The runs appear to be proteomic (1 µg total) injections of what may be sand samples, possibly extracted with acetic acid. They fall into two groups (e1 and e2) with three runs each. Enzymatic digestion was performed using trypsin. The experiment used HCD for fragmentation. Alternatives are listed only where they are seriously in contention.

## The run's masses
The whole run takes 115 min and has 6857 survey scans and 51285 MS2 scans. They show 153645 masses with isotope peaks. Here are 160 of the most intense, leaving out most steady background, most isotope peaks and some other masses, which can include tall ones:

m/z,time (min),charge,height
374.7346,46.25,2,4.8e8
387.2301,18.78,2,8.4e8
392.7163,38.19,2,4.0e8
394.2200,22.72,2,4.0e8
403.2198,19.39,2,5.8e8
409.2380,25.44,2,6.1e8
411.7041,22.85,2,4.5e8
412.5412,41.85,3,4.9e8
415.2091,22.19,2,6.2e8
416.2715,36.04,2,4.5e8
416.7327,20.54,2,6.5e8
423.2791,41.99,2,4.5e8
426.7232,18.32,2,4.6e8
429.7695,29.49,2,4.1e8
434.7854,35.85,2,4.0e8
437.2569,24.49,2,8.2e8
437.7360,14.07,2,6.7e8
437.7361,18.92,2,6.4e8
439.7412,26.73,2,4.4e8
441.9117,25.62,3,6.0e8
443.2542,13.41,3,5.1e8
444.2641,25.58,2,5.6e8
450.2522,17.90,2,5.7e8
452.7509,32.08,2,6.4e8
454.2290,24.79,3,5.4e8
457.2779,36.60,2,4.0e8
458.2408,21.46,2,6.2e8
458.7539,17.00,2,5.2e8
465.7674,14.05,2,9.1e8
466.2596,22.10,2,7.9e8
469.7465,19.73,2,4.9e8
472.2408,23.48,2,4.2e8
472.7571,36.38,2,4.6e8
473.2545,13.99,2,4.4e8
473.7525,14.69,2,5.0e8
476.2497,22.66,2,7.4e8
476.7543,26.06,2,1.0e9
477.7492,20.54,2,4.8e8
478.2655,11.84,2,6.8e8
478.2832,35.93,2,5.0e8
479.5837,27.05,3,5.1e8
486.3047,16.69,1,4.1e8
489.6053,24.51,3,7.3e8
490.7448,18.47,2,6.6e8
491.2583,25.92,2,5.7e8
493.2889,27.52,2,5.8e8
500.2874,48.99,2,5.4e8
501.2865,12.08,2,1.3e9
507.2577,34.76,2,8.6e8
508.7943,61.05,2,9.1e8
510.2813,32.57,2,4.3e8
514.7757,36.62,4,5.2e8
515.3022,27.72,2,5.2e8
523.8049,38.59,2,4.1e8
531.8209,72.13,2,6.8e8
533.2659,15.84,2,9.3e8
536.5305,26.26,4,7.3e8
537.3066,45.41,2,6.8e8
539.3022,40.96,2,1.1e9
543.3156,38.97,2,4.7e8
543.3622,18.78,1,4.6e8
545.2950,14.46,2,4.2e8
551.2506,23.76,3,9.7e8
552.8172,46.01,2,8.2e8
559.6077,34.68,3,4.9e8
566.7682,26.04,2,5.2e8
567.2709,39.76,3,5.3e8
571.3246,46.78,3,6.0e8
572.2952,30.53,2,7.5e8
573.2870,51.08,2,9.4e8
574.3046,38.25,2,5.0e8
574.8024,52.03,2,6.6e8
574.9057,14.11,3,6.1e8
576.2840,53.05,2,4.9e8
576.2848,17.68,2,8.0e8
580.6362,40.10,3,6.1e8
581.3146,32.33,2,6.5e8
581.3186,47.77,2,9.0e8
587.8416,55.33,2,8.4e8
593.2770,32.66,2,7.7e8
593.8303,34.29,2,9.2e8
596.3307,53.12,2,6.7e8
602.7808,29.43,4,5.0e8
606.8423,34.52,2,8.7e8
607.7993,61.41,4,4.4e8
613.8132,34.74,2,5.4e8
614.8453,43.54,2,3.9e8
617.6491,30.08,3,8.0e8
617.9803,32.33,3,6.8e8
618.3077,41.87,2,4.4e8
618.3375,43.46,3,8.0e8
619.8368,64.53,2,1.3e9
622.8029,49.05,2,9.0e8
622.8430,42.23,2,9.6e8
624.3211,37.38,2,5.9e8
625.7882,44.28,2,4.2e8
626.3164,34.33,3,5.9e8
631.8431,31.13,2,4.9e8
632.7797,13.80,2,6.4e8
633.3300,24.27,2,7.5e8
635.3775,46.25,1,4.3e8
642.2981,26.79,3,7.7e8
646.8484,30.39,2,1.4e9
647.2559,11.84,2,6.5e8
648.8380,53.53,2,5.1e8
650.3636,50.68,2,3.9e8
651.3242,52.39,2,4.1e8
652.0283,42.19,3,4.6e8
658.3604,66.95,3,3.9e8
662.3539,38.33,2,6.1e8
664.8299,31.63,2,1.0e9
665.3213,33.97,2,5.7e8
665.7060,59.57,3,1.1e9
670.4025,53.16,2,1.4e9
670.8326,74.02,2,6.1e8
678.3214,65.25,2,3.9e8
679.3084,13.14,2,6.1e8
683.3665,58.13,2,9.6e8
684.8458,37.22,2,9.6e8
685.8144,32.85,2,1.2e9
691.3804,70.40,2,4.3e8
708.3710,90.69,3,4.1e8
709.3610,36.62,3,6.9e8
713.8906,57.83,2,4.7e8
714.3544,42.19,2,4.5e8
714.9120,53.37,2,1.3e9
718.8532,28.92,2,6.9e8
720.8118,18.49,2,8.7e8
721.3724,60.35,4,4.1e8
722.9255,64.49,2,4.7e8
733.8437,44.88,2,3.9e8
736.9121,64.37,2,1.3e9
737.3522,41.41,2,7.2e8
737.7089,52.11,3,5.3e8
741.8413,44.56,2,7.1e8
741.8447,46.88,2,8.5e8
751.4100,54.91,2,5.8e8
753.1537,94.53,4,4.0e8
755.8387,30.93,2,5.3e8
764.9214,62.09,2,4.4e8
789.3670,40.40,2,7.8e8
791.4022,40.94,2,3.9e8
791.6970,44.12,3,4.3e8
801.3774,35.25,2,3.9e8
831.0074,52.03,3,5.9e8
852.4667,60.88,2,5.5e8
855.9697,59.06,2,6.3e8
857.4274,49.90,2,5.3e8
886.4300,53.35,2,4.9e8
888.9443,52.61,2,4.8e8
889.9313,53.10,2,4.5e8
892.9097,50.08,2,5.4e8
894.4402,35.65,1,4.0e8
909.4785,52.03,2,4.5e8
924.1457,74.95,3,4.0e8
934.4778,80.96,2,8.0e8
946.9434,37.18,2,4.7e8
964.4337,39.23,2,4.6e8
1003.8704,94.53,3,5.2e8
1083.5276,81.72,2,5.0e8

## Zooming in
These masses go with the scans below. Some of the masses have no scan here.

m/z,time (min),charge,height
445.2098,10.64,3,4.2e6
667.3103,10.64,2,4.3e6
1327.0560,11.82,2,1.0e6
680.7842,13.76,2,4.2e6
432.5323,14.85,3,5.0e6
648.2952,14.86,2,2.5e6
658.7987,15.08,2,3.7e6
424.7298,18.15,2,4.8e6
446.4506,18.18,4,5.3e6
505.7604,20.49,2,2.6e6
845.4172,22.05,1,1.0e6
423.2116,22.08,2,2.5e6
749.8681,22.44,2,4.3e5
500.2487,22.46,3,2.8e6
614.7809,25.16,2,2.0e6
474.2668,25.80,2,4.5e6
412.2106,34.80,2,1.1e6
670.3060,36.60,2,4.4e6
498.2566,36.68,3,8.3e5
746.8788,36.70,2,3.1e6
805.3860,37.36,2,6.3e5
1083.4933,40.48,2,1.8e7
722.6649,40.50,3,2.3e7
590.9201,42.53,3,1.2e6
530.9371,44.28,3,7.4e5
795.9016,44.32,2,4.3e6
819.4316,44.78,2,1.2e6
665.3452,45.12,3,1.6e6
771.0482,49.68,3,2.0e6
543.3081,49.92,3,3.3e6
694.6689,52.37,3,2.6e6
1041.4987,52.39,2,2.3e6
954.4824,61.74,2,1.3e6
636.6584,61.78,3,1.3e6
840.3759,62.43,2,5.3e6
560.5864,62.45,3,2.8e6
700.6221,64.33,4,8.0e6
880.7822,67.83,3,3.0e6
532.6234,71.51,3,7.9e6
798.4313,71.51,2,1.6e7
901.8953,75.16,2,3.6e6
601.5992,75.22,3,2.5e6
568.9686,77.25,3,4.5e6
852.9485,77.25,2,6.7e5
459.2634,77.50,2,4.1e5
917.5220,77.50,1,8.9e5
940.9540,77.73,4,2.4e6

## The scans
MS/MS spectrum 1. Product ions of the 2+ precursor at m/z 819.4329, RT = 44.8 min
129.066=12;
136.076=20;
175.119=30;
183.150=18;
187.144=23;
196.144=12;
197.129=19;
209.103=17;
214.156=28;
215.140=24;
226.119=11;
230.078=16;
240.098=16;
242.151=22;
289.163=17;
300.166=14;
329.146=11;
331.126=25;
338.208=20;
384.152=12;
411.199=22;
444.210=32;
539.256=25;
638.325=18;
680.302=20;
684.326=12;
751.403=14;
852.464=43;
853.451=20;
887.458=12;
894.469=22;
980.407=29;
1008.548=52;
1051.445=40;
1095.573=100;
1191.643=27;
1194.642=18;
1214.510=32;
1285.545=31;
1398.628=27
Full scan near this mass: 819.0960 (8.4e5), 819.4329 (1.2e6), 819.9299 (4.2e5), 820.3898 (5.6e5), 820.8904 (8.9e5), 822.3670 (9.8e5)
Match: LTNDVSGVTLVSNYR - almost certain, 99%
Matched peaks: 136.076: imm(Y) | 175.119: y1 | 187.144: a2 | 197.129: b2-H2O | 215.140: b2 | 230.078: internal ND | 329.146: internal NDV | 331.126: internal TND | 444.210: b4 | 539.256: y4 | 638.325: y5 | 751.403: y6 | 852.464: y7 | 887.458: b9 | 1008.548: y9 | 1095.573: y10 | 1194.642: y11
Probable co-eluting peptide: QILAYAGQDFEDNR, charge 2, m/z 820.39; its peaks: 242.151: b2 | 289.163: y2 | 680.302: y5 | 980.407: y8 | 1051.445: y9 | 1214.510: y10 | 1285.545: y11 | 1398.628: y12

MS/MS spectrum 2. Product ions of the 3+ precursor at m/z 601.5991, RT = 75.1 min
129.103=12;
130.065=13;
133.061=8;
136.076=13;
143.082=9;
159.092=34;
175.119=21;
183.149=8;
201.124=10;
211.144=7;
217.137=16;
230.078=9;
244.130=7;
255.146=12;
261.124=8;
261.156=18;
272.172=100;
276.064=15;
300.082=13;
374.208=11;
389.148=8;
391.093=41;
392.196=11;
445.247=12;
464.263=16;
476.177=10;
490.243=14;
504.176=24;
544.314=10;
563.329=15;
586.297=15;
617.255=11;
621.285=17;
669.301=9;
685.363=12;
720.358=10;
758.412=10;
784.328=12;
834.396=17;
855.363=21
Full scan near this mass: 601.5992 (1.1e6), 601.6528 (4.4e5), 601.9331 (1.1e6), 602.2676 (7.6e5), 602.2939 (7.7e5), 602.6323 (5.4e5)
Match: DC[+57.0215]DILLSMADNYMNK - almost certain, 99%
Matched peaks: 129.103: y1-H2O | 136.076: imm(Y) | 244.130: y2-NH3 | 261.156: y2 | 276.064: b2 | 389.148: internal C[+57.0215]DI | 391.093: b3 | 392.196: y3 | 445.247: internal LLSM | 476.177: a4 | 504.176: b4 | 617.255: b5 | 669.301: y5 | 784.328: y6 | 855.363: y7

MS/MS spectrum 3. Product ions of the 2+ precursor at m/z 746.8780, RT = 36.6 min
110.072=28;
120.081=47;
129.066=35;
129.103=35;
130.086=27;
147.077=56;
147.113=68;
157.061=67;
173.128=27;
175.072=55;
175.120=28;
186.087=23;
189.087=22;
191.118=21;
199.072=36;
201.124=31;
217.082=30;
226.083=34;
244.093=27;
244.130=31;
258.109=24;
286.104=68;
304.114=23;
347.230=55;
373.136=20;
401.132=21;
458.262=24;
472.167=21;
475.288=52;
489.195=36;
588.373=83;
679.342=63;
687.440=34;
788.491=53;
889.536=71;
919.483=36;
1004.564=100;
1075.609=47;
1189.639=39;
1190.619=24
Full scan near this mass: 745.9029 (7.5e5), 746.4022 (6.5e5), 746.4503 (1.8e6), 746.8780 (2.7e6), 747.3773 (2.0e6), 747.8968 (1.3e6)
Match: SSENADTTVLQSIK - almost certain, 99%
Matched peaks: 129.103: y1-H2O | 130.086: y1-NH3 | 147.077: a2 | 147.113: y1 | 157.061: b2-H2O | 173.128: internal TV-CO | 175.072: b2 | 186.087: internal NA | 189.087: internal SE-CO | 199.072: internal SE-H2O | 201.124: internal TV | 217.082: internal SE | 226.083: internal EN-H2O | 244.093: internal EN | 286.104: b3-H2O | 304.114: b3 | 347.230: y3 | 401.132: b4-NH3 | 458.262: y4-NH3 | 472.167: b5-NH3 | 475.288: y4 | 489.195: b5 | 588.373: y5 | 687.440: y6 | 788.491: y7 | 889.536: y8 | 1004.564: y9 | 1075.609: y10 | 1189.639: y11

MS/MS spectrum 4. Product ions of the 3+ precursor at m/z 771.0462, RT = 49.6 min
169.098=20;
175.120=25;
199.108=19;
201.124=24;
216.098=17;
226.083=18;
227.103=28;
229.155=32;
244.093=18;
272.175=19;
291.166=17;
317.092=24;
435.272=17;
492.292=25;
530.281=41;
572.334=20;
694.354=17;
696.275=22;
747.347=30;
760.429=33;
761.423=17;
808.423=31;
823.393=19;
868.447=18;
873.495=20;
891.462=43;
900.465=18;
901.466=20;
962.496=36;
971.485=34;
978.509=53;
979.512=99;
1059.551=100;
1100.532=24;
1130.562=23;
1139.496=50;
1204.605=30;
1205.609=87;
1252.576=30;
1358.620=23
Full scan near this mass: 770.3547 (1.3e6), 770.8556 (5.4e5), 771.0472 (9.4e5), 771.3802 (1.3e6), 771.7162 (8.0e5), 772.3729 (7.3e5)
Match: IGHALSDENSDLPAMGQDSLLK - highly likely, 90%
Matched peaks: 492.292: b5 | 530.281: y10²⁺ | 694.354: b7 | 760.429: y7 | 823.393: b8 | 891.462: y8 | 962.496: y9 | 1059.551: y10 | 1139.496: b11 | 1252.576: b12

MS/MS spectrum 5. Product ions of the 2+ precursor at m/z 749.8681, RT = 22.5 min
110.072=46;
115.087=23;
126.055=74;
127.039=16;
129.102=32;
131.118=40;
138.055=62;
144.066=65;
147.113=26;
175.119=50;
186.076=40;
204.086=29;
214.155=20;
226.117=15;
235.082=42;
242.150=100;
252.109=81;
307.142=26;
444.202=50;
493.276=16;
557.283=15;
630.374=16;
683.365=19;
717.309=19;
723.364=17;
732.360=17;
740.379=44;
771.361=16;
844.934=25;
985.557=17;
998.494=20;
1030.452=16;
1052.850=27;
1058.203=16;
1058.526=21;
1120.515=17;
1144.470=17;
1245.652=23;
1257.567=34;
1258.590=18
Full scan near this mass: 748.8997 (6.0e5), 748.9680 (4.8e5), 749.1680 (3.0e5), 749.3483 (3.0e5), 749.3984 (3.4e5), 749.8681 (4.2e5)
Match: LQINAQNC[+57.0215]IHC[+57.0215]K - almost certain, 99%
Matched peaks: 110.072: imm(H) | 129.102: y1-H2O | 147.113: y1 | 214.155: a2 | 242.150: b2 | 307.142: y2 | 444.202: y3 | 557.283: y4 | 717.309: y5 | 1030.452: y8 | 1257.567: y10

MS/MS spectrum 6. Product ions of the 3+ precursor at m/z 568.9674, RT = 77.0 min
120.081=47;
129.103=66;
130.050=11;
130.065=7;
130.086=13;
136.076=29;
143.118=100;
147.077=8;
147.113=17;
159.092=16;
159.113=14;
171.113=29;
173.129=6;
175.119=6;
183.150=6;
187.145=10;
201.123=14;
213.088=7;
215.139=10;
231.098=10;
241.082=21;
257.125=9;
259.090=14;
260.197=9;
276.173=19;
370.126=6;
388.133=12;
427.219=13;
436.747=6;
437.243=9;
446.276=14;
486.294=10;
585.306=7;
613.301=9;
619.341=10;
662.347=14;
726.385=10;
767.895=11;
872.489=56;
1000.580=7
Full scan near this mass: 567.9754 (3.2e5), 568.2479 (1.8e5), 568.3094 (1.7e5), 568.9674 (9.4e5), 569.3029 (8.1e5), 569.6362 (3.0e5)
Match: GLEEEFKPLTDWLK - almost certain, 99%
Matched peaks: 120.081: imm(F) | 129.103: y1-H2O | 130.086: y1-NH3 | 143.118: a2 | 147.113: y1 | 159.092: imm(W) | 171.113: b2 | 187.145: internal LT-CO | 215.139: internal LT | 260.197: y2 | 276.173: internal FK | 370.126: internal EEE-H2O | 388.133: internal EEE | 427.219: internal PLTD | 436.747: y7²⁺ | 446.276: y3 | 613.301: internal PLTDW | 662.347: y5 | 726.385: internal PLTDWL | 767.895: y12²⁺ | 872.489: y7 | 1000.580: y8

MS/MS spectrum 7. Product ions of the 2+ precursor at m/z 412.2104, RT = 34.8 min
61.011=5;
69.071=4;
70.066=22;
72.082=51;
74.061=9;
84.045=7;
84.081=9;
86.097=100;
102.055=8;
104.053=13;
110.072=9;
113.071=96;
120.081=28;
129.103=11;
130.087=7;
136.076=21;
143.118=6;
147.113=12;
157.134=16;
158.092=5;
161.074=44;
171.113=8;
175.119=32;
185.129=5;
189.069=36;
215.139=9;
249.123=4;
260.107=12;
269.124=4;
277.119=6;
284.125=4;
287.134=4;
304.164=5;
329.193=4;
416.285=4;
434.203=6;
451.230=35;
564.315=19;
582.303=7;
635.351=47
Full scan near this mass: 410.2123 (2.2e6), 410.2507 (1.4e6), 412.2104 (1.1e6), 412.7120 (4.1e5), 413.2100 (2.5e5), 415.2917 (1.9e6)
Match: GMAIFER - almost certain, 99%
Matched peaks: 84.045: imm(E-H2O) | 86.097: imm(L/I) | 102.055: imm(E) | 104.053: imm(M) | 120.081: imm(F) | 157.134: internal AI-CO | 158.092: y1-NH3 | 161.074: a2 | 175.119: y1 | 185.129: internal AI | 189.069: b2 | 249.123: internal FE-CO | 260.107: b3 | 277.119: internal FE | 287.134: y2-NH3 | 304.164: y2 | 434.203: y3-NH3 | 451.230: y3 | 564.315: y4 | 635.351: y5

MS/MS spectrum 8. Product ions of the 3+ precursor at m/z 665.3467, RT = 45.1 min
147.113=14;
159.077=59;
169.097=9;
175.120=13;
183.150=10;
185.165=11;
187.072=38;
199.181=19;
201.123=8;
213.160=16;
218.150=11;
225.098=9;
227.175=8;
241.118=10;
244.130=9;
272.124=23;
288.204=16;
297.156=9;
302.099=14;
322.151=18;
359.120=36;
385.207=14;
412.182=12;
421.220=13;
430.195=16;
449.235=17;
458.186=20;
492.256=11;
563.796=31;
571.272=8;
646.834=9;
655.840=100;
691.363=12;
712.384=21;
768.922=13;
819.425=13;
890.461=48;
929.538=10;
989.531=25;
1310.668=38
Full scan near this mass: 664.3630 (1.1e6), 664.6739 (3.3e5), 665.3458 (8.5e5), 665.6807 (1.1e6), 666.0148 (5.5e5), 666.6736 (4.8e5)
Match: DADGVIIPSHVAQLESGSAK - almost certain, 99%
Matched peaks: 147.113: y1 | 159.077: a2 | 185.165: internal VI-CO | 187.072: b2 | 199.181: internal II-CO | 201.123: y2-NH3 | 213.160: internal VI | 218.150: y2 | 225.098: internal SH | 227.175: internal II | 272.124: internal DGV | 302.099: b3 | 322.151: internal PSH | 359.120: b4 | 385.207: internal DGVI | 421.220: internal PSHV | 430.195: a5 | 449.235: y5 | 458.186: b5 | 492.256: internal PSHVA | 563.796: y11²⁺ | 571.272: b6 | 646.834: y13-H2O²⁺ | 655.840: y13²⁺ | 691.363: y7 | 712.384: y14²⁺ | 768.922: y15²⁺ | 819.425: y8 | 890.461: y9 | 989.531: y10 | 1310.668: y13

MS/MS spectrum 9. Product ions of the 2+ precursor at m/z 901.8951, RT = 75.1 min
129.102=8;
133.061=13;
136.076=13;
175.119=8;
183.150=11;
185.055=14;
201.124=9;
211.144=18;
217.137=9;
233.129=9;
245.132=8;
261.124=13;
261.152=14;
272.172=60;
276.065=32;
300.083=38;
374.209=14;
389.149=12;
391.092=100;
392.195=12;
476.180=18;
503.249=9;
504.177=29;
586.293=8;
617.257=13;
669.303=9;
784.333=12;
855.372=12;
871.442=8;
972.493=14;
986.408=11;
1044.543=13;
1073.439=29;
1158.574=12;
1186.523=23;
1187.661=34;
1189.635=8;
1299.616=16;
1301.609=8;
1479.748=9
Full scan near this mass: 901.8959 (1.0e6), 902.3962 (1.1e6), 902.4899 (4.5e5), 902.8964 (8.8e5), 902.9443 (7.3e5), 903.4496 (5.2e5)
The same neutral mass as scan 2, in a different charge state and at about the same time. The peaks in common include scan 2's b2, b3, b4, b5, y3, y5, y6 and y7.
Match: DC[+57.0215]DILLSMADNYMNK - almost certain, 99%
Matched peaks: 129.102: y1-H2O | 136.076: imm(Y) | 201.124: internal LS | 276.065: b2 | 389.149: internal C[+57.0215]DI | 391.092: b3 | 392.195: y3 | 476.180: a4 | 504.177: b4 | 617.257: b5 | 669.303: y5 | 784.333: y6 | 855.372: y7 | 986.408: y8 | 1073.439: y9 | 1186.523: y10 | 1299.616: y11

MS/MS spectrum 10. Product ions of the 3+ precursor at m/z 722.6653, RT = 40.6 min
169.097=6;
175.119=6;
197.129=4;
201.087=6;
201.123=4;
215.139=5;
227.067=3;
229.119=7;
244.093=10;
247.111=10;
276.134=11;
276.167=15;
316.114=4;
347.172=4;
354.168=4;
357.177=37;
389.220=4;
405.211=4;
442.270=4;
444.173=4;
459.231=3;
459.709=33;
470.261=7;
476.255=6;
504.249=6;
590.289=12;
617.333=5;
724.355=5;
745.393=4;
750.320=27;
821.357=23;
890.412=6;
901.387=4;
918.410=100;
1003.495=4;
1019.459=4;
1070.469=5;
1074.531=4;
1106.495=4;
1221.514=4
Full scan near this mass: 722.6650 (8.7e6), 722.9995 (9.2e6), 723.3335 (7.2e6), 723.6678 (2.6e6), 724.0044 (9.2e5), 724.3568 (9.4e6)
Match: IDQIFQAEDSTPAC[+57.0215]NAETR - almost certain, 99%
Matched peaks: 169.097: internal PA | 175.119: y1 | 201.087: internal AE | 201.123: a2 | 229.119: b2 | 244.093: internal DQ | 276.134: internal FQ | 276.167: y2 | 316.114: internal AED | 347.172: internal FQA | 357.177: b3 | 389.220: internal QIF | 405.211: y3 | 442.270: a4 | 444.173: internal QAED | 459.709: y8²⁺ | 470.261: b4 | 504.249: internal DQIF | 590.289: y5 | 617.333: b5 | 745.393: b6 | 750.320: y6 | 821.357: y7 | 901.387: y8-NH3 | 918.410: y8 | 1019.459: y9 | 1106.495: y10 | 1221.514: y11

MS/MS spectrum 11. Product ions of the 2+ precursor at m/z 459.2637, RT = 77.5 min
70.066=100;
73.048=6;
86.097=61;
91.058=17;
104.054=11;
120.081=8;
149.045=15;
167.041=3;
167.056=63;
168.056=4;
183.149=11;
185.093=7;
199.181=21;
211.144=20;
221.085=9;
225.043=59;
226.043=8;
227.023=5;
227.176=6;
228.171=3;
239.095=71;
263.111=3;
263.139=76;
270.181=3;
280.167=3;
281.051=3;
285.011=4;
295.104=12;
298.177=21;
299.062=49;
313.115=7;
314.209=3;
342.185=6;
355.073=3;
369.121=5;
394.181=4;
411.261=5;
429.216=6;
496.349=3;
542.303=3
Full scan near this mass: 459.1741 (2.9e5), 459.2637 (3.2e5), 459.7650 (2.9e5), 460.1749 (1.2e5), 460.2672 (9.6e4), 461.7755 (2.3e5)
Match: LISPLMPF - almost certain, 98%
Matched peaks: 70.066: imm(P) | 86.097: imm(L/I) | 104.054: imm(M) | 120.081: imm(F) | 183.149: internal PL-CO | 185.093: internal SP | 199.181: a2 | 211.144: internal PL | 227.176: b2 | 263.139: y2 | 280.167: internal ISP-H2O | 298.177: internal ISP | 314.209: b3 | 342.185: internal PLM | 394.181: y3 | 411.261: b4 | 429.216: internal SPLM

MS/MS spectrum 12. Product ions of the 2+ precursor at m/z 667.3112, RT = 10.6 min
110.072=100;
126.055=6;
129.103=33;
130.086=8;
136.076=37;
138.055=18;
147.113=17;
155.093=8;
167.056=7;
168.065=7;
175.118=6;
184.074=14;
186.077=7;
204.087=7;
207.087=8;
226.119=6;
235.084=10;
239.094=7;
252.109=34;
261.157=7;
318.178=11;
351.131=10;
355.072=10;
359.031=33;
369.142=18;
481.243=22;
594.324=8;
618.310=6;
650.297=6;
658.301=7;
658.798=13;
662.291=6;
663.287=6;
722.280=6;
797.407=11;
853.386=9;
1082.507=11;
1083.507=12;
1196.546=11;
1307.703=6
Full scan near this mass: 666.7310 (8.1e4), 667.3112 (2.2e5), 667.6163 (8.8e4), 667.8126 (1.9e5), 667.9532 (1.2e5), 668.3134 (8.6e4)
Match: HNGTGGESIYGNK - almost certain, 99%
Matched peaks: 110.072: imm(H) | 129.103: y1-H2O | 130.086: y1-NH3 | 136.076: imm(Y) | 147.113: y1 | 235.084: b2-NH3 | 252.109: b2 | 261.157: y2 | 318.178: y3 | 481.243: y4 | 594.324: y5 | 658.301: precursor-H2O²⁺ | 658.798: precursor-NH3²⁺ | 722.280: b8-H2O | 853.386: b9 | 1082.507: y11 | 1083.507: y11 M+1 | 1196.546: y12

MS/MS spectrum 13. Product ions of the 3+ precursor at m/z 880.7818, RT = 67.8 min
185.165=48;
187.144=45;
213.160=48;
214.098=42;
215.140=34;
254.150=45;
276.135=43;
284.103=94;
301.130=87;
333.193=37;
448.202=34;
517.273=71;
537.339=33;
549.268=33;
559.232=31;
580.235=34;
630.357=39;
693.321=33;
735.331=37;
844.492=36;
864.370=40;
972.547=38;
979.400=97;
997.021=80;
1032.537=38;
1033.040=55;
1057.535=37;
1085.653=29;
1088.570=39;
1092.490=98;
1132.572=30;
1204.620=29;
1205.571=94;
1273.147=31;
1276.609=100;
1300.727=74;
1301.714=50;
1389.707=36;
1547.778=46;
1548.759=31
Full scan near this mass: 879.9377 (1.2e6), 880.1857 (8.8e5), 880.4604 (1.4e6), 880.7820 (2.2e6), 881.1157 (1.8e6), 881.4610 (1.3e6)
Match: WNFQAPTDEHISQLQTLLGNQAK at M+1 - highly likely, 90%
Matched peaks: 284.103: b2-NH3 | 301.130: b2 | 448.202: b3 | 517.273: y5 | 559.232: b4-NH3 | 580.235: internal PTDEH | 630.357: y6 | 693.321: internal PTDEHI | 844.492: y8 | 972.547: y9 | 997.021: y18²⁺ | 1032.537: y19²⁺ | 1033.040: y19²⁺ M+1 | 1300.727: y12

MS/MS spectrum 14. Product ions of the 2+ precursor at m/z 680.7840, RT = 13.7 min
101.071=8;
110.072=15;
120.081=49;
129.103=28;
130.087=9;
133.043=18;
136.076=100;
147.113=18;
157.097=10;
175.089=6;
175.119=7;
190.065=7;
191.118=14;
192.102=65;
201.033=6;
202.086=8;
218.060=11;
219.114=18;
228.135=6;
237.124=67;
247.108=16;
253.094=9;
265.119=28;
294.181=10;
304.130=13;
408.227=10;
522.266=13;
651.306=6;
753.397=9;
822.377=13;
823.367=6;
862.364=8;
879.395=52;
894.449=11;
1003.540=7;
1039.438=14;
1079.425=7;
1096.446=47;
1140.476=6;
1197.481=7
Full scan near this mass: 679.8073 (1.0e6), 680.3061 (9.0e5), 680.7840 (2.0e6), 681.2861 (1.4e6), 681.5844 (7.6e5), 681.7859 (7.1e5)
Match: YTGC[+57.0215]GGNENNFK - almost certain, 99%
Matched peaks: 120.081: imm(F) | 129.103: y1-H2O | 130.087: y1-NH3 | 133.043: imm(C(cam)) | 136.076: imm(Y) | 147.113: y1 | 190.065: internal GC[+57.0215]-CO | 218.060: internal GC[+57.0215] | 237.124: a2 | 247.108: b2-H2O | 265.119: b2 | 294.181: y2 | 304.130: b3-H2O | 408.227: y3 | 522.266: y4 | 651.306: y5 | 822.377: y7 | 862.364: y8-NH3 | 879.395: y8 | 1039.438: y9 | 1079.425: y10-NH3 | 1096.446: y10 | 1197.481: y11

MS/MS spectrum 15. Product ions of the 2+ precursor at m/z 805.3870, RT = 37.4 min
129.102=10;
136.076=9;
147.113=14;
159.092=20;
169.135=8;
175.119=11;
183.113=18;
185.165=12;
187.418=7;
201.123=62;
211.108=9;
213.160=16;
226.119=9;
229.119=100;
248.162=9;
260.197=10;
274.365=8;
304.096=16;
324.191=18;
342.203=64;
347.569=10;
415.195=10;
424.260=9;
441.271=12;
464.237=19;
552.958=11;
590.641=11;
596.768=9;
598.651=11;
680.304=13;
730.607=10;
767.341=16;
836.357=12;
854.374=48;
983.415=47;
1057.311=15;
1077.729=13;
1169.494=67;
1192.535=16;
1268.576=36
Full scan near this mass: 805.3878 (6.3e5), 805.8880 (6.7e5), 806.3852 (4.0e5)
Match: EVIVWESSSEESTK - almost certain, 99%
Matched peaks: 129.102: y1-H2O | 147.113: y1 | 159.092: imm(W) | 185.165: internal VI-CO | 201.123: a2 | 211.108: b2-H2O | 213.160: internal VI | 229.119: b2 | 248.162: y2 | 324.191: b3-H2O | 342.203: b3 | 415.195: internal VWE | 441.271: b4 | 464.237: y4 | 680.304: y6 | 767.341: y7 | 836.357: y8-H2O | 854.374: y8 | 983.415: y9 | 1169.494: y10 | 1268.576: y11

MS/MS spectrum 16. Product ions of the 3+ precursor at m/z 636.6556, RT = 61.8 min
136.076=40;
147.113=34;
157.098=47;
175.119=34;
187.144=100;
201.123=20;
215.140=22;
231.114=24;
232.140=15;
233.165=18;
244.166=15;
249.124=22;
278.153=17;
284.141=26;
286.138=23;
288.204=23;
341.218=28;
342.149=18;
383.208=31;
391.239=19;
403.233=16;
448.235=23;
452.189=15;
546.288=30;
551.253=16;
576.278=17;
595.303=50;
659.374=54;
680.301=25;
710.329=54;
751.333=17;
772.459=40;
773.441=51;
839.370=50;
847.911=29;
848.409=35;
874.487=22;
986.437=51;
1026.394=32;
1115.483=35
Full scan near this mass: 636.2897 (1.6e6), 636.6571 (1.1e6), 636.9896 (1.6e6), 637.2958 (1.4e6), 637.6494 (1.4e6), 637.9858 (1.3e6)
Match: LGNQYMQAQTPWVLMK - highly likely, 90%
Matched peaks: 136.076: imm(Y) | 147.113: y1 | 278.153: y2 | 391.239: y3 | 576.278: b5 | 773.441: y6 | 874.487: y7

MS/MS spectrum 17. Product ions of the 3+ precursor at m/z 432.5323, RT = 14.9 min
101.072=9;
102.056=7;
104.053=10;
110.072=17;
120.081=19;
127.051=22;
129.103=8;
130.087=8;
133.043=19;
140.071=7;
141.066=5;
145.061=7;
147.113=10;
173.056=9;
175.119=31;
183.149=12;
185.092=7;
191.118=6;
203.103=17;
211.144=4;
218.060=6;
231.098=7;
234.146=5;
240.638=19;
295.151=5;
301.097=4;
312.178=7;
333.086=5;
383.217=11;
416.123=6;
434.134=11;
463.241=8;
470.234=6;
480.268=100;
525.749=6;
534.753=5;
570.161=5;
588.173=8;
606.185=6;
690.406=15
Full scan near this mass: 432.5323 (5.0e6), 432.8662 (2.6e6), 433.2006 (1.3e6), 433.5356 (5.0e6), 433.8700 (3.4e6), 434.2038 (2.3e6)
Match: GDC[+57.0215]GTDPLPAHR - almost certain, 99%
Matched peaks: 110.072: imm(H) | 133.043: imm(C(cam)) | 145.061: a2 | 173.056: b2 | 175.119: y1 | 183.149: internal PL-CO | 211.144: internal PL | 218.060: internal C[+57.0215]G | 240.638: y4²⁺ | 295.151: y2-NH3 | 312.178: y2 | 333.086: b3 | 383.217: y3 | 434.134: internal DC[+57.0215]GT | 463.241: y4-NH3 | 480.268: y4 | 588.173: b6-H2O | 606.185: b6 | 690.406: y6

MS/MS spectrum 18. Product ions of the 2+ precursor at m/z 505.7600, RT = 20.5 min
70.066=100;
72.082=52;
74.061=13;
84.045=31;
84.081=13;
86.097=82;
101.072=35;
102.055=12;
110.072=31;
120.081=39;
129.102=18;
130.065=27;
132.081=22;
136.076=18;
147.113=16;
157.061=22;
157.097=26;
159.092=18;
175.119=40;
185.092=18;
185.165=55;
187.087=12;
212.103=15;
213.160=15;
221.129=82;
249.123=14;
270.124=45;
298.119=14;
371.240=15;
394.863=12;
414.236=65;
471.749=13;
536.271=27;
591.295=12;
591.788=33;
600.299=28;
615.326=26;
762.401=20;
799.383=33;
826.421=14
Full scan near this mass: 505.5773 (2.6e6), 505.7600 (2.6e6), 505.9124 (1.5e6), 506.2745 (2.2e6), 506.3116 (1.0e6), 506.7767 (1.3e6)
Match: unknown

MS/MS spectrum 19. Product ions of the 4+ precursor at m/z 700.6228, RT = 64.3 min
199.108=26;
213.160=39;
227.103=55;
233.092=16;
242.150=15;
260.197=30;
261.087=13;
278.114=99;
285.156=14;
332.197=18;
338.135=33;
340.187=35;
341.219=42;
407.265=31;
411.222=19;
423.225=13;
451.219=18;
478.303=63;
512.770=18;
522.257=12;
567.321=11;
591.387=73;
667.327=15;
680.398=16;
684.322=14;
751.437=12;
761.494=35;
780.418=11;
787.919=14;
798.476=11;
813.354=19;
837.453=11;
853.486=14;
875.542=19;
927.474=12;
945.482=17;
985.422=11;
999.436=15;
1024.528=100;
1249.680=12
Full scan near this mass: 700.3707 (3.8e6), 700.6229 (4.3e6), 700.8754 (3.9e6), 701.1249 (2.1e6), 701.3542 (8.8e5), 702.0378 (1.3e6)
Match: VIQPELASADTVTSHDASTNGLIAFIK at M+1 - almost certain, 99%
Matched peaks: 199.108: internal PE-CO | 213.160: b2 | 227.103: internal PE | 242.150: internal IQ | 260.197: y2 | 285.156: internal NGL | 332.197: internal IAF | 340.187: internal PEL | 341.219: b3 | 407.265: y3 | 411.222: internal PELA | 478.303: y4 | 591.387: y5 | 680.398: b6 | 751.437: b7 | 761.494: y7 | 787.919: y15²⁺ | 837.453: y16²⁺ | 875.542: y8 | 945.482: y18²⁺ | 1024.528: b10 | 1249.680: y12

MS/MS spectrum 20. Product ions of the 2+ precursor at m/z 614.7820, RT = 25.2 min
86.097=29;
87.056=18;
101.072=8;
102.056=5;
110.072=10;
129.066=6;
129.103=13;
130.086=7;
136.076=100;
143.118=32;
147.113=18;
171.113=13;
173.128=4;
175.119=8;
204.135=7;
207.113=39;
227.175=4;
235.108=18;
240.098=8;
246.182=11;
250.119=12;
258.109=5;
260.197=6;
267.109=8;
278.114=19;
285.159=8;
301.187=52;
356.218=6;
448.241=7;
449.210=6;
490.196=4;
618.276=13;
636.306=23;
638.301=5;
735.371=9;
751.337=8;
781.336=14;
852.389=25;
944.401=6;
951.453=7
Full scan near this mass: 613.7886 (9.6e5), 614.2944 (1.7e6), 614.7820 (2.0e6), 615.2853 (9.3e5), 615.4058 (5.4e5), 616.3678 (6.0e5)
Match: GLNYYSDDPGK - almost certain, 99%
Matched peaks: 86.097: imm(L/I) | 87.056: imm(N) | 129.103: y1-H2O | 130.086: y1-NH3 | 136.076: imm(Y) | 143.118: a2 | 147.113: y1 | 171.113: b2 | 204.135: y2 | 250.119: internal NY-CO | 278.114: internal NY | 285.159: b3 | 301.187: y3 | 618.276: y6 | 781.336: y7 | 944.401: y8

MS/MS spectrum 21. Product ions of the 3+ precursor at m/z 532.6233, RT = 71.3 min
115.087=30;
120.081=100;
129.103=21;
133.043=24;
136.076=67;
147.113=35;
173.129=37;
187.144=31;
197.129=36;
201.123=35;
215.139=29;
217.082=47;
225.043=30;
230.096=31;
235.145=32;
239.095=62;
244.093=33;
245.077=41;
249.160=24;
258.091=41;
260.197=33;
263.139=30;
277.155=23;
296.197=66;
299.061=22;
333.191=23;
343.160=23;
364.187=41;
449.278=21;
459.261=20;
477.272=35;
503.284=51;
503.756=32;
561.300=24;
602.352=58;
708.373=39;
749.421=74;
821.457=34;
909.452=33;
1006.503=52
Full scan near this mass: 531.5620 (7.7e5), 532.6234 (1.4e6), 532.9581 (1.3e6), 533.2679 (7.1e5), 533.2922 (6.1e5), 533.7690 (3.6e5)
Match: ITVYLPC[+57.0215]FVNELK - almost certain, 99%
Matched peaks: 120.081: imm(F) | 129.103: y1-H2O | 133.043: imm(C(cam)) | 136.076: imm(Y) | 147.113: y1 | 173.129: internal TV-CO | 187.144: a2 | 197.129: b2-H2O | 201.123: internal TV | 215.139: b2 | 230.096: internal PC[+57.0215]-CO | 235.145: internal VY-CO | 244.093: internal NE | 249.160: internal YL-CO | 258.091: internal PC[+57.0215] | 260.197: y2 | 263.139: internal VY | 277.155: internal YL | 296.197: b3-H2O | 343.160: internal VNE | 364.187: internal TVY | 449.278: a4 | 459.261: b4-H2O | 477.272: b4 | 503.284: y4 | 503.756: y8²⁺ | 602.352: y5 | 749.421: y6 | 909.452: y7 | 1006.503: y8

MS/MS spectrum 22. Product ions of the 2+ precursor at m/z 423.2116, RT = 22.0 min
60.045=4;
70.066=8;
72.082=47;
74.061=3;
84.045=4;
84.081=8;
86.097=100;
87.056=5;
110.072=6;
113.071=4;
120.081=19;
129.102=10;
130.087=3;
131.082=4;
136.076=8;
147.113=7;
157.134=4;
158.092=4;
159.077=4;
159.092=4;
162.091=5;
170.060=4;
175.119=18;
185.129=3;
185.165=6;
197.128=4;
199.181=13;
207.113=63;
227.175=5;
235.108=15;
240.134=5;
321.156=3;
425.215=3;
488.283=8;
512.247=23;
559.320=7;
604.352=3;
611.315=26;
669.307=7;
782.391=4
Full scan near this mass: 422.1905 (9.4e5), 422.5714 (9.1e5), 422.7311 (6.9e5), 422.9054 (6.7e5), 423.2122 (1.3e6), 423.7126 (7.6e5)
Match: SFVSSYR - almost certain, 99%
Matched peaks: 60.045: a1 | 72.082: imm(V) | 120.081: imm(F) | 136.076: imm(Y) | 158.092: y1-NH3 | 175.119: y1 | 207.113: a2 | 235.108: b2 | 321.156: y2-NH3 | 425.215: y3 | 512.247: y4 | 611.315: y5

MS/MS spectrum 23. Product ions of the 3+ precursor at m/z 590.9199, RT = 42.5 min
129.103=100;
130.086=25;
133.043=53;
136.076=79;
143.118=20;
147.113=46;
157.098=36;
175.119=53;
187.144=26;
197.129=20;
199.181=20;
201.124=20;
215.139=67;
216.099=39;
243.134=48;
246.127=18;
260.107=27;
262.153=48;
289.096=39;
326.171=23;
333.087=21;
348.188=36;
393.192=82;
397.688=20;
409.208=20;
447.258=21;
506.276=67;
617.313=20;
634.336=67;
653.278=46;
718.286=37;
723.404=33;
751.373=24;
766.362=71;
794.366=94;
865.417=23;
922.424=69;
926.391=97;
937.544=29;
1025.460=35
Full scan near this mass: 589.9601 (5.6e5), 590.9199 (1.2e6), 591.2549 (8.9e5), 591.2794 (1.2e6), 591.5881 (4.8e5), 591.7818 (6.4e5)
Match: SQC[+57.0215]N[+0.9840]GLGMGAC[+57.0215]QIMSR - highly likely, 90%
Matched peaks: 133.043: imm(C(cam)) | 175.119: y1 | 216.099: b2 | 260.107: internal MGA | 262.153: y2 | 289.096: internal GAC[+57.0215] | 333.087: internal C[+57.0215]N[+0.9840]G | 393.192: y3 | 397.688: y6²⁺ | 506.276: y4 | 617.313: y5-NH3 | 634.336: y5 | 718.286: b7 | 794.366: y6 | 865.417: y7 | 922.424: y8

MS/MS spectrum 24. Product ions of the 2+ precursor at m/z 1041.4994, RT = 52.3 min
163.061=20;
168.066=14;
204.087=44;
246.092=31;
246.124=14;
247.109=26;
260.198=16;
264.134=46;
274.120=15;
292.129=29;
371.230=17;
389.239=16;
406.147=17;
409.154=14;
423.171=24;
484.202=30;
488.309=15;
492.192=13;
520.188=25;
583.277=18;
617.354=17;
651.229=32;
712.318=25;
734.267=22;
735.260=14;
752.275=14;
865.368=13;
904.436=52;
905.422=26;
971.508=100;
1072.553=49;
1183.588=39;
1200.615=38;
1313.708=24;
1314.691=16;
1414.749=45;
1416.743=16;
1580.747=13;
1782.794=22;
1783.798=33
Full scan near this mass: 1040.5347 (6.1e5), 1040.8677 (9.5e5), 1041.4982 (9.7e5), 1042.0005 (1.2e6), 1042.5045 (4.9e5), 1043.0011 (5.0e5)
Match: QYMNMTIQTPEQEVELK - almost certain, 99%
Matched peaks: 246.092: internal MN | 260.198: y2 | 264.134: a2 | 274.120: b2-H2O | 292.129: b2 | 371.230: y3-H2O | 389.239: y3 | 406.147: b3-NH3 | 409.154: internal YMN | 423.171: b3 | 484.202: internal PEQE | 488.309: y4 | 520.188: b4-NH3 | 583.277: internal PEQEV | 617.354: y5 | 651.229: b5-NH3 | 712.318: internal PEQEVE | 752.275: b6-NH3 | 865.368: b7-NH3 | 971.508: y8 | 1072.553: y9 | 1183.588: y10-NH3 | 1200.615: y10 | 1313.708: y11 | 1414.749: y12

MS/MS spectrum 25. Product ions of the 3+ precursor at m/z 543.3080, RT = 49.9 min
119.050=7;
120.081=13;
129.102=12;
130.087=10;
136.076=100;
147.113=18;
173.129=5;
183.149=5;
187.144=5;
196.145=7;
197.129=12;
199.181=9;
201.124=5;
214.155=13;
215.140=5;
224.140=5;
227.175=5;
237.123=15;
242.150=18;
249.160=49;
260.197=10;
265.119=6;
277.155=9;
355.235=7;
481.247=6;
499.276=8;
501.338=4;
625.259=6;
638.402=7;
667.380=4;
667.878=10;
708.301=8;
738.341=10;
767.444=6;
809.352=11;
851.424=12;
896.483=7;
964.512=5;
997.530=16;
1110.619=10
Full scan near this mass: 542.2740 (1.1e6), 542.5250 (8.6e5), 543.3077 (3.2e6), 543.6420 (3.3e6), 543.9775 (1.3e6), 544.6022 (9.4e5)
Match: YLQLLTEEHQIIK - almost certain, 99%
Matched peaks: 129.102: y1-H2O | 130.087: y1-NH3 | 136.076: imm(Y) | 147.113: y1 | 187.144: y3²⁺ | 197.129: internal LT-H2O | 199.181: internal LL-CO | 214.155: internal LQ-CO | 215.140: internal LT | 227.175: internal LL | 242.150: internal LQ | 249.160: a2 | 260.197: y2 | 277.155: b2 | 355.235: internal LQL | 499.276: y8²⁺ | 501.338: y4 | 638.402: y5 | 667.380: y11-H2O²⁺ | 667.878: y11-NH3²⁺ | 767.444: y6 | 896.483: y7 | 997.530: y8 | 1110.619: y9

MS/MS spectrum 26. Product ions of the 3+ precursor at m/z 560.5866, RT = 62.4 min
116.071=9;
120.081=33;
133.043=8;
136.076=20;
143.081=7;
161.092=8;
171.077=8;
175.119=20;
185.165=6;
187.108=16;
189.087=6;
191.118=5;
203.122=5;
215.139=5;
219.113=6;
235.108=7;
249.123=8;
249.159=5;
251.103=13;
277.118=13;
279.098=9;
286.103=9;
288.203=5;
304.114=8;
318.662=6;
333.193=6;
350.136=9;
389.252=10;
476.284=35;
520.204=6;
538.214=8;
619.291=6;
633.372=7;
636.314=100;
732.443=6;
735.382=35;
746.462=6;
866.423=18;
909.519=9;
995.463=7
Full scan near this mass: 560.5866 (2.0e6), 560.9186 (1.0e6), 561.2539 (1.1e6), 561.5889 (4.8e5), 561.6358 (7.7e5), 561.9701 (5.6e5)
Match: STDYAFEMVC[+57.0215]STLR - almost certain, 99%
Matched peaks: 120.081: imm(F) | 133.043: imm(C(cam)) | 136.076: imm(Y) | 161.092: a2 | 171.077: b2-H2O | 175.119: y1 | 189.087: b2 | 191.118: internal AF-CO | 215.139: internal TL | 219.113: internal AF | 235.108: internal YA | 249.123: internal FE-CO | 251.103: internal DY-CO | 277.118: internal FE | 279.098: internal DY | 286.103: b3-H2O | 288.203: y2 | 304.114: b3 | 318.662: y5²⁺ | 350.136: internal DYA | 389.252: y3 | 476.284: y4 | 520.204: b5-H2O | 538.214: b5 | 619.291: y5-NH3 | 636.314: y5 | 735.382: y6 | 866.423: y7 | 995.463: y8

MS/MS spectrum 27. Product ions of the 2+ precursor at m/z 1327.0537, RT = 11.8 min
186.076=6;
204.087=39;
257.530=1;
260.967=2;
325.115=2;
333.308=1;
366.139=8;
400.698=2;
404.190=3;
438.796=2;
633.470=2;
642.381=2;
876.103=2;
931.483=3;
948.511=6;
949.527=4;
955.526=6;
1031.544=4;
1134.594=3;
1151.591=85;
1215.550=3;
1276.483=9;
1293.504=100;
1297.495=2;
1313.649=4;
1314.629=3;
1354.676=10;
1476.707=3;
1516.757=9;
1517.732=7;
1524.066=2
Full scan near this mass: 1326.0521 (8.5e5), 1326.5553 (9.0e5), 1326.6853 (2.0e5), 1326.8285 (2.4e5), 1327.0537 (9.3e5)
Match: unknown

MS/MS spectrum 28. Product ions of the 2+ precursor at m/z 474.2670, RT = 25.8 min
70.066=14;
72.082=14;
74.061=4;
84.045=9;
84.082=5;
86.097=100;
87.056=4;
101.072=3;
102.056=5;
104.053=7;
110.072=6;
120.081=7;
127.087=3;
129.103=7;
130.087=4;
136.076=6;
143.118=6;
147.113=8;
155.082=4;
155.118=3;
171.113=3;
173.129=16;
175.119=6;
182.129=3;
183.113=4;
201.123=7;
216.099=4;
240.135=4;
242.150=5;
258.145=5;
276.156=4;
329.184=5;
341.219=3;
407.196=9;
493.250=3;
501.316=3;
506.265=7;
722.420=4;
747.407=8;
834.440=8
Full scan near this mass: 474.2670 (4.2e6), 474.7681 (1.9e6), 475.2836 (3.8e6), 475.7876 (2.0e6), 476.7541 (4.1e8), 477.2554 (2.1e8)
Match: LSGAIVMEK - almost certain, 99%
Matched peaks: 72.082: imm(V) | 84.045: imm(E-H2O) | 84.082: imm(K-NH3) | 86.097: imm(L/I) | 102.056: imm(E) | 104.053: imm(M) | 129.103: y1-H2O | 130.087: y1-NH3 | 147.113: y1 | 173.129: a2 | 183.113: b2-H2O | 201.123: b2 | 216.099: internal SGA | 240.135: b3-H2O | 242.150: internal GAI | 258.145: b3 | 276.156: y2 | 329.184: b4 | 341.219: internal GAIV | 407.196: y3 | 506.265: y4 | 747.407: y7 | 834.440: y8

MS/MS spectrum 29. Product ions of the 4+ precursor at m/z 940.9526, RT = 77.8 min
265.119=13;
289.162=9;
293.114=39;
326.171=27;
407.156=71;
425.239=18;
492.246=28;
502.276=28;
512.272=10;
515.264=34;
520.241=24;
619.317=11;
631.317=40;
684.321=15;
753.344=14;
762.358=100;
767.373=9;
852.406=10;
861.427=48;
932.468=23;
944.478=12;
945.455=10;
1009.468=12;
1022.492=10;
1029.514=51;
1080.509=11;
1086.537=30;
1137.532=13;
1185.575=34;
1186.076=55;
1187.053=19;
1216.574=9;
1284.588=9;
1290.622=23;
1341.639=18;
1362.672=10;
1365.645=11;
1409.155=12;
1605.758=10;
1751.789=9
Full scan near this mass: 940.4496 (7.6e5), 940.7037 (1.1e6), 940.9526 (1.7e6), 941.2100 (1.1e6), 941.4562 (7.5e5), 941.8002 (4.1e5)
Match: YENIPVEVSGDSVPAAIEHFNEAGFGPAVMENVNR at M+2 - highly likely, 85%; else YENIPVEVSGDSVPAAIEHFN[+0.9840]EAGFGPAVMENVNR at M+1 - less likely, 5%
Matched peaks for the first candidate: 265.119: a2 | 289.162: y2 | 293.114: b2 | 326.171: internal PVE | 407.156: b3 | 425.239: internal PVEV | 492.246: a4 | 502.276: y4 | 512.272: internal PVEVS | 515.264: y9²⁺ | 520.241: b4 | 619.317: internal PAAIEH | 631.317: y5 | 762.358: y6 | 861.427: y7 | 932.468: y8 | 944.478: b8 | 1009.468: y18²⁺ | 1029.514: y9 | 1080.509: y31³⁺ | 1086.537: y10 | 1185.575: y22²⁺ | 1186.076: y22²⁺ M+1 | 1216.574: y11-NH3 | 1290.622: y12 | 1365.645: b26²⁺

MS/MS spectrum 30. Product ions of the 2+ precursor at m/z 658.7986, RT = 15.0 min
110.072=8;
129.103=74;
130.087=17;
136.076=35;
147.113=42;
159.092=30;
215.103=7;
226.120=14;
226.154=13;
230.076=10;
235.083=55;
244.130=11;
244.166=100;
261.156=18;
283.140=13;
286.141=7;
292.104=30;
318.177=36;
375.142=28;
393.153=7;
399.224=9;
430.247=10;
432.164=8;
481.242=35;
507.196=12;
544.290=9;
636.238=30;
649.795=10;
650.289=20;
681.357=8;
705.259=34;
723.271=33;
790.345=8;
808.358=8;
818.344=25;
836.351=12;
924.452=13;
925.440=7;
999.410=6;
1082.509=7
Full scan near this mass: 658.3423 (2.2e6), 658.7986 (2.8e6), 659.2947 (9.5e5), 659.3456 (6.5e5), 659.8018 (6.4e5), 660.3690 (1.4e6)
Compared with scan 12, the neutral mass is about 17.03 Da lighter. The peaks in common include that scan's y1, y2, y3, y4 and y11. Shifted by that mass: scan 12's b2 to 235.083, b9 to 836.351.
Match: HN[-17.0265]GTGGESIYGNK - more likely than not, 75%; else other - less likely, 25%
Matched peaks: 110.072: imm(H) | 129.103: y1-H2O | 130.087: y1-NH3 | 136.076: imm(Y) | 147.113: y1 | 235.083: b2 | 244.130: y2-NH3 | 261.156: y2 | 292.104: b3 | 318.177: y3 | 375.142: b4-H2O | 393.153: b4 | 432.164: b5-H2O | 481.242: y4 | 507.196: b6 | 636.238: b7 | 649.795: precursor-H2O²⁺ | 650.289: precursor-NH3²⁺ | 681.357: y6 | 705.259: b8-H2O | 723.271: b8 | 808.358: a9 | 818.344: b9-H2O | 836.351: b9 | 924.452: y9 | 999.410: b10 | 1082.509: y11

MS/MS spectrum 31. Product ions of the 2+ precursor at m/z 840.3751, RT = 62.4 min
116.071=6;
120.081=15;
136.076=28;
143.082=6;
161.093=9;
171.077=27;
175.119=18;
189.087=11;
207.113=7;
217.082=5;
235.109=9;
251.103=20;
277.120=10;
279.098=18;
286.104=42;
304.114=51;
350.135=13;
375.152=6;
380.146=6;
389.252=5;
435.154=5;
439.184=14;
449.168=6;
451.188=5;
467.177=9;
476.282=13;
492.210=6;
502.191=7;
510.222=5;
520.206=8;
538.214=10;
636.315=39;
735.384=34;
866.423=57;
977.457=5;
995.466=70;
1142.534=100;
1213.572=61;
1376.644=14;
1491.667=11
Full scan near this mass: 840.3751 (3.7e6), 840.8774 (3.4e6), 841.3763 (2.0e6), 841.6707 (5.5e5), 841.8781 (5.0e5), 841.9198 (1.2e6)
The same neutral mass as scan 26, at another charge and at about the same time. Recurring here: scan 26's b5, y1, y3, y4, y5, y6, y7 and y8.
Match: STDYAFEMVC[+57.0215]STLR - almost certain, 99%
Matched peaks: 120.081: imm(F) | 136.076: imm(Y) | 161.093: a2 | 171.077: b2-H2O | 175.119: y1 | 189.087: b2 | 207.113: internal YA-CO | 217.082: internal TD | 235.109: internal YA | 251.103: internal DY-CO | 277.120: internal FE | 279.098: internal DY | 286.104: b3-H2O | 304.114: b3 | 350.135: internal DYA | 380.146: internal TDY | 389.252: y3 | 439.184: a4 | 449.168: b4-H2O | 467.177: b4 | 476.282: y4 | 510.222: a5 | 520.206: b5-H2O | 538.214: b5 | 636.315: y5 | 735.384: y6 | 866.423: y7 | 977.457: y8-H2O | 995.466: y8 | 1142.534: y9 | 1213.572: y10 | 1376.644: y11 | 1491.667: y12

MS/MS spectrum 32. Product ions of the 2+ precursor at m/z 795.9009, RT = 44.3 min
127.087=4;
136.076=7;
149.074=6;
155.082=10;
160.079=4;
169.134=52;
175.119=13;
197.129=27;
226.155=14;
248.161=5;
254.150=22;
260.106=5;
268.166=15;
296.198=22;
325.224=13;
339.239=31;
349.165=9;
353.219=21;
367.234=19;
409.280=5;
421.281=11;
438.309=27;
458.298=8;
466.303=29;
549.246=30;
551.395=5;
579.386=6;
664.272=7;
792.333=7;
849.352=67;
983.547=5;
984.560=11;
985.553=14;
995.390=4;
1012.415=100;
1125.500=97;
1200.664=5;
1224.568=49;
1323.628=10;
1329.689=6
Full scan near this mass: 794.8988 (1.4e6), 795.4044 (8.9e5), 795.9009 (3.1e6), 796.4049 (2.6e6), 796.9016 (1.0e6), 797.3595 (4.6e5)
Match: LGPVVIYGQDAECAR - almost certain, 99%
Matched peaks: 127.087: internal GP-CO | 136.076: imm(Y) | 155.082: internal GP | 169.134: internal PV-CO | 175.119: y1 | 197.129: internal PV | 254.150: internal GPV | 268.166: b3 | 296.198: internal PVV | 339.239: a4 | 349.165: y3 | 353.219: internal GPVV | 367.234: b4 | 409.280: internal PVVI | 438.309: a5 | 466.303: b5 | 549.246: y5 | 551.395: a6 | 579.386: b6 | 664.272: y6 | 792.333: y7 | 849.352: y8 | 995.390: y9-NH3 | 1012.415: y9 | 1125.500: y10 | 1224.568: y11 | 1323.628: y12

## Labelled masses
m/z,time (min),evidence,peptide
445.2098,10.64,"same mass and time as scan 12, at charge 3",HNGTGGESIYGNK
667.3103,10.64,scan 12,HNGTGGESIYGNK
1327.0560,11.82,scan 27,no label
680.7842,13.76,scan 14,YTGC[+57.0215]GGNENNFK
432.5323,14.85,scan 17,GDC[+57.0215]GTDPLPAHR
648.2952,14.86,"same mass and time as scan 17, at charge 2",GDC[+57.0215]GTDPLPAHR
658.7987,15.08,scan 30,HN[-17.0265]GTGGESIYGNK (uncertain)
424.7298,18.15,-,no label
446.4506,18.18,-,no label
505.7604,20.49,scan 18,no label
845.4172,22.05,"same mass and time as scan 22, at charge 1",SFVSSYR
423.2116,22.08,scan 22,SFVSSYR
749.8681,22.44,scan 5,LQINAQNC[+57.0215]IHC[+57.0215]K
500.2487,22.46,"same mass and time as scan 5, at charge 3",LQINAQNC[+57.0215]IHC[+57.0215]K
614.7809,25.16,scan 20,GLNYYSDDPGK
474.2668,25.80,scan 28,LSGAIVMEK
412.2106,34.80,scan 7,GMAIFER
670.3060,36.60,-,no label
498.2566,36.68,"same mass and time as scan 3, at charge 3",SSENADTTVLQSIK
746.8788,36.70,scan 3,SSENADTTVLQSIK
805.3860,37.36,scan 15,EVIVWESSSEESTK
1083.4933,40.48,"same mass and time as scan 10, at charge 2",IDQIFQAEDSTPAC[+57.0215]NAETR
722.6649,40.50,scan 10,IDQIFQAEDSTPAC[+57.0215]NAETR
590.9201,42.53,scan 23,SQC[+57.0215]N[+0.9840]GLGMGAC[+57.0215]QIMSR
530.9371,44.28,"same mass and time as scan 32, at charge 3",LGPVVIYGQDAECAR
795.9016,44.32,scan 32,LGPVVIYGQDAECAR
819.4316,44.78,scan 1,LTNDVSGVTLVSNYR
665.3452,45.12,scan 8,DADGVIIPSHVAQLESGSAK
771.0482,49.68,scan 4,IGHALSDENSDLPAMGQDSLLK
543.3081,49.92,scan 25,YLQLLTEEHQIIK
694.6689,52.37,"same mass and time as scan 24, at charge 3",QYMNMTIQTPEQEVELK
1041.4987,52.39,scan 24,QYMNMTIQTPEQEVELK
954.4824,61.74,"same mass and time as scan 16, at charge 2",LGNQYMQAQTPWVLMK
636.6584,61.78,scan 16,LGNQYMQAQTPWVLMK
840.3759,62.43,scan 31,STDYAFEMVC[+57.0215]STLR
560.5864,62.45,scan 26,STDYAFEMVC[+57.0215]STLR
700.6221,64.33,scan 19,VIQPELASADTVTSHDASTNGLIAFIK at M+1
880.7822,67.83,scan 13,WNFQAPTDEHISQLQTLLGNQAK at M+1
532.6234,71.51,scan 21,ITVYLPC[+57.0215]FVNELK
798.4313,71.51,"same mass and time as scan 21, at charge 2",ITVYLPC[+57.0215]FVNELK
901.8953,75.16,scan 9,DC[+57.0215]DILLSMADNYMNK
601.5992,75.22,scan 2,DC[+57.0215]DILLSMADNYMNK
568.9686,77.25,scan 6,GLEEEFKPLTDWLK
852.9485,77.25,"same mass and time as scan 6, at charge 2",GLEEEFKPLTDWLK
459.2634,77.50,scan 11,LISPLMPF
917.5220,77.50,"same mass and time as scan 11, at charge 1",LISPLMPF
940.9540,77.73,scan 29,YENIPVEVSGDSVPAAIEHFNEAGFGPAVMENVNR at M+2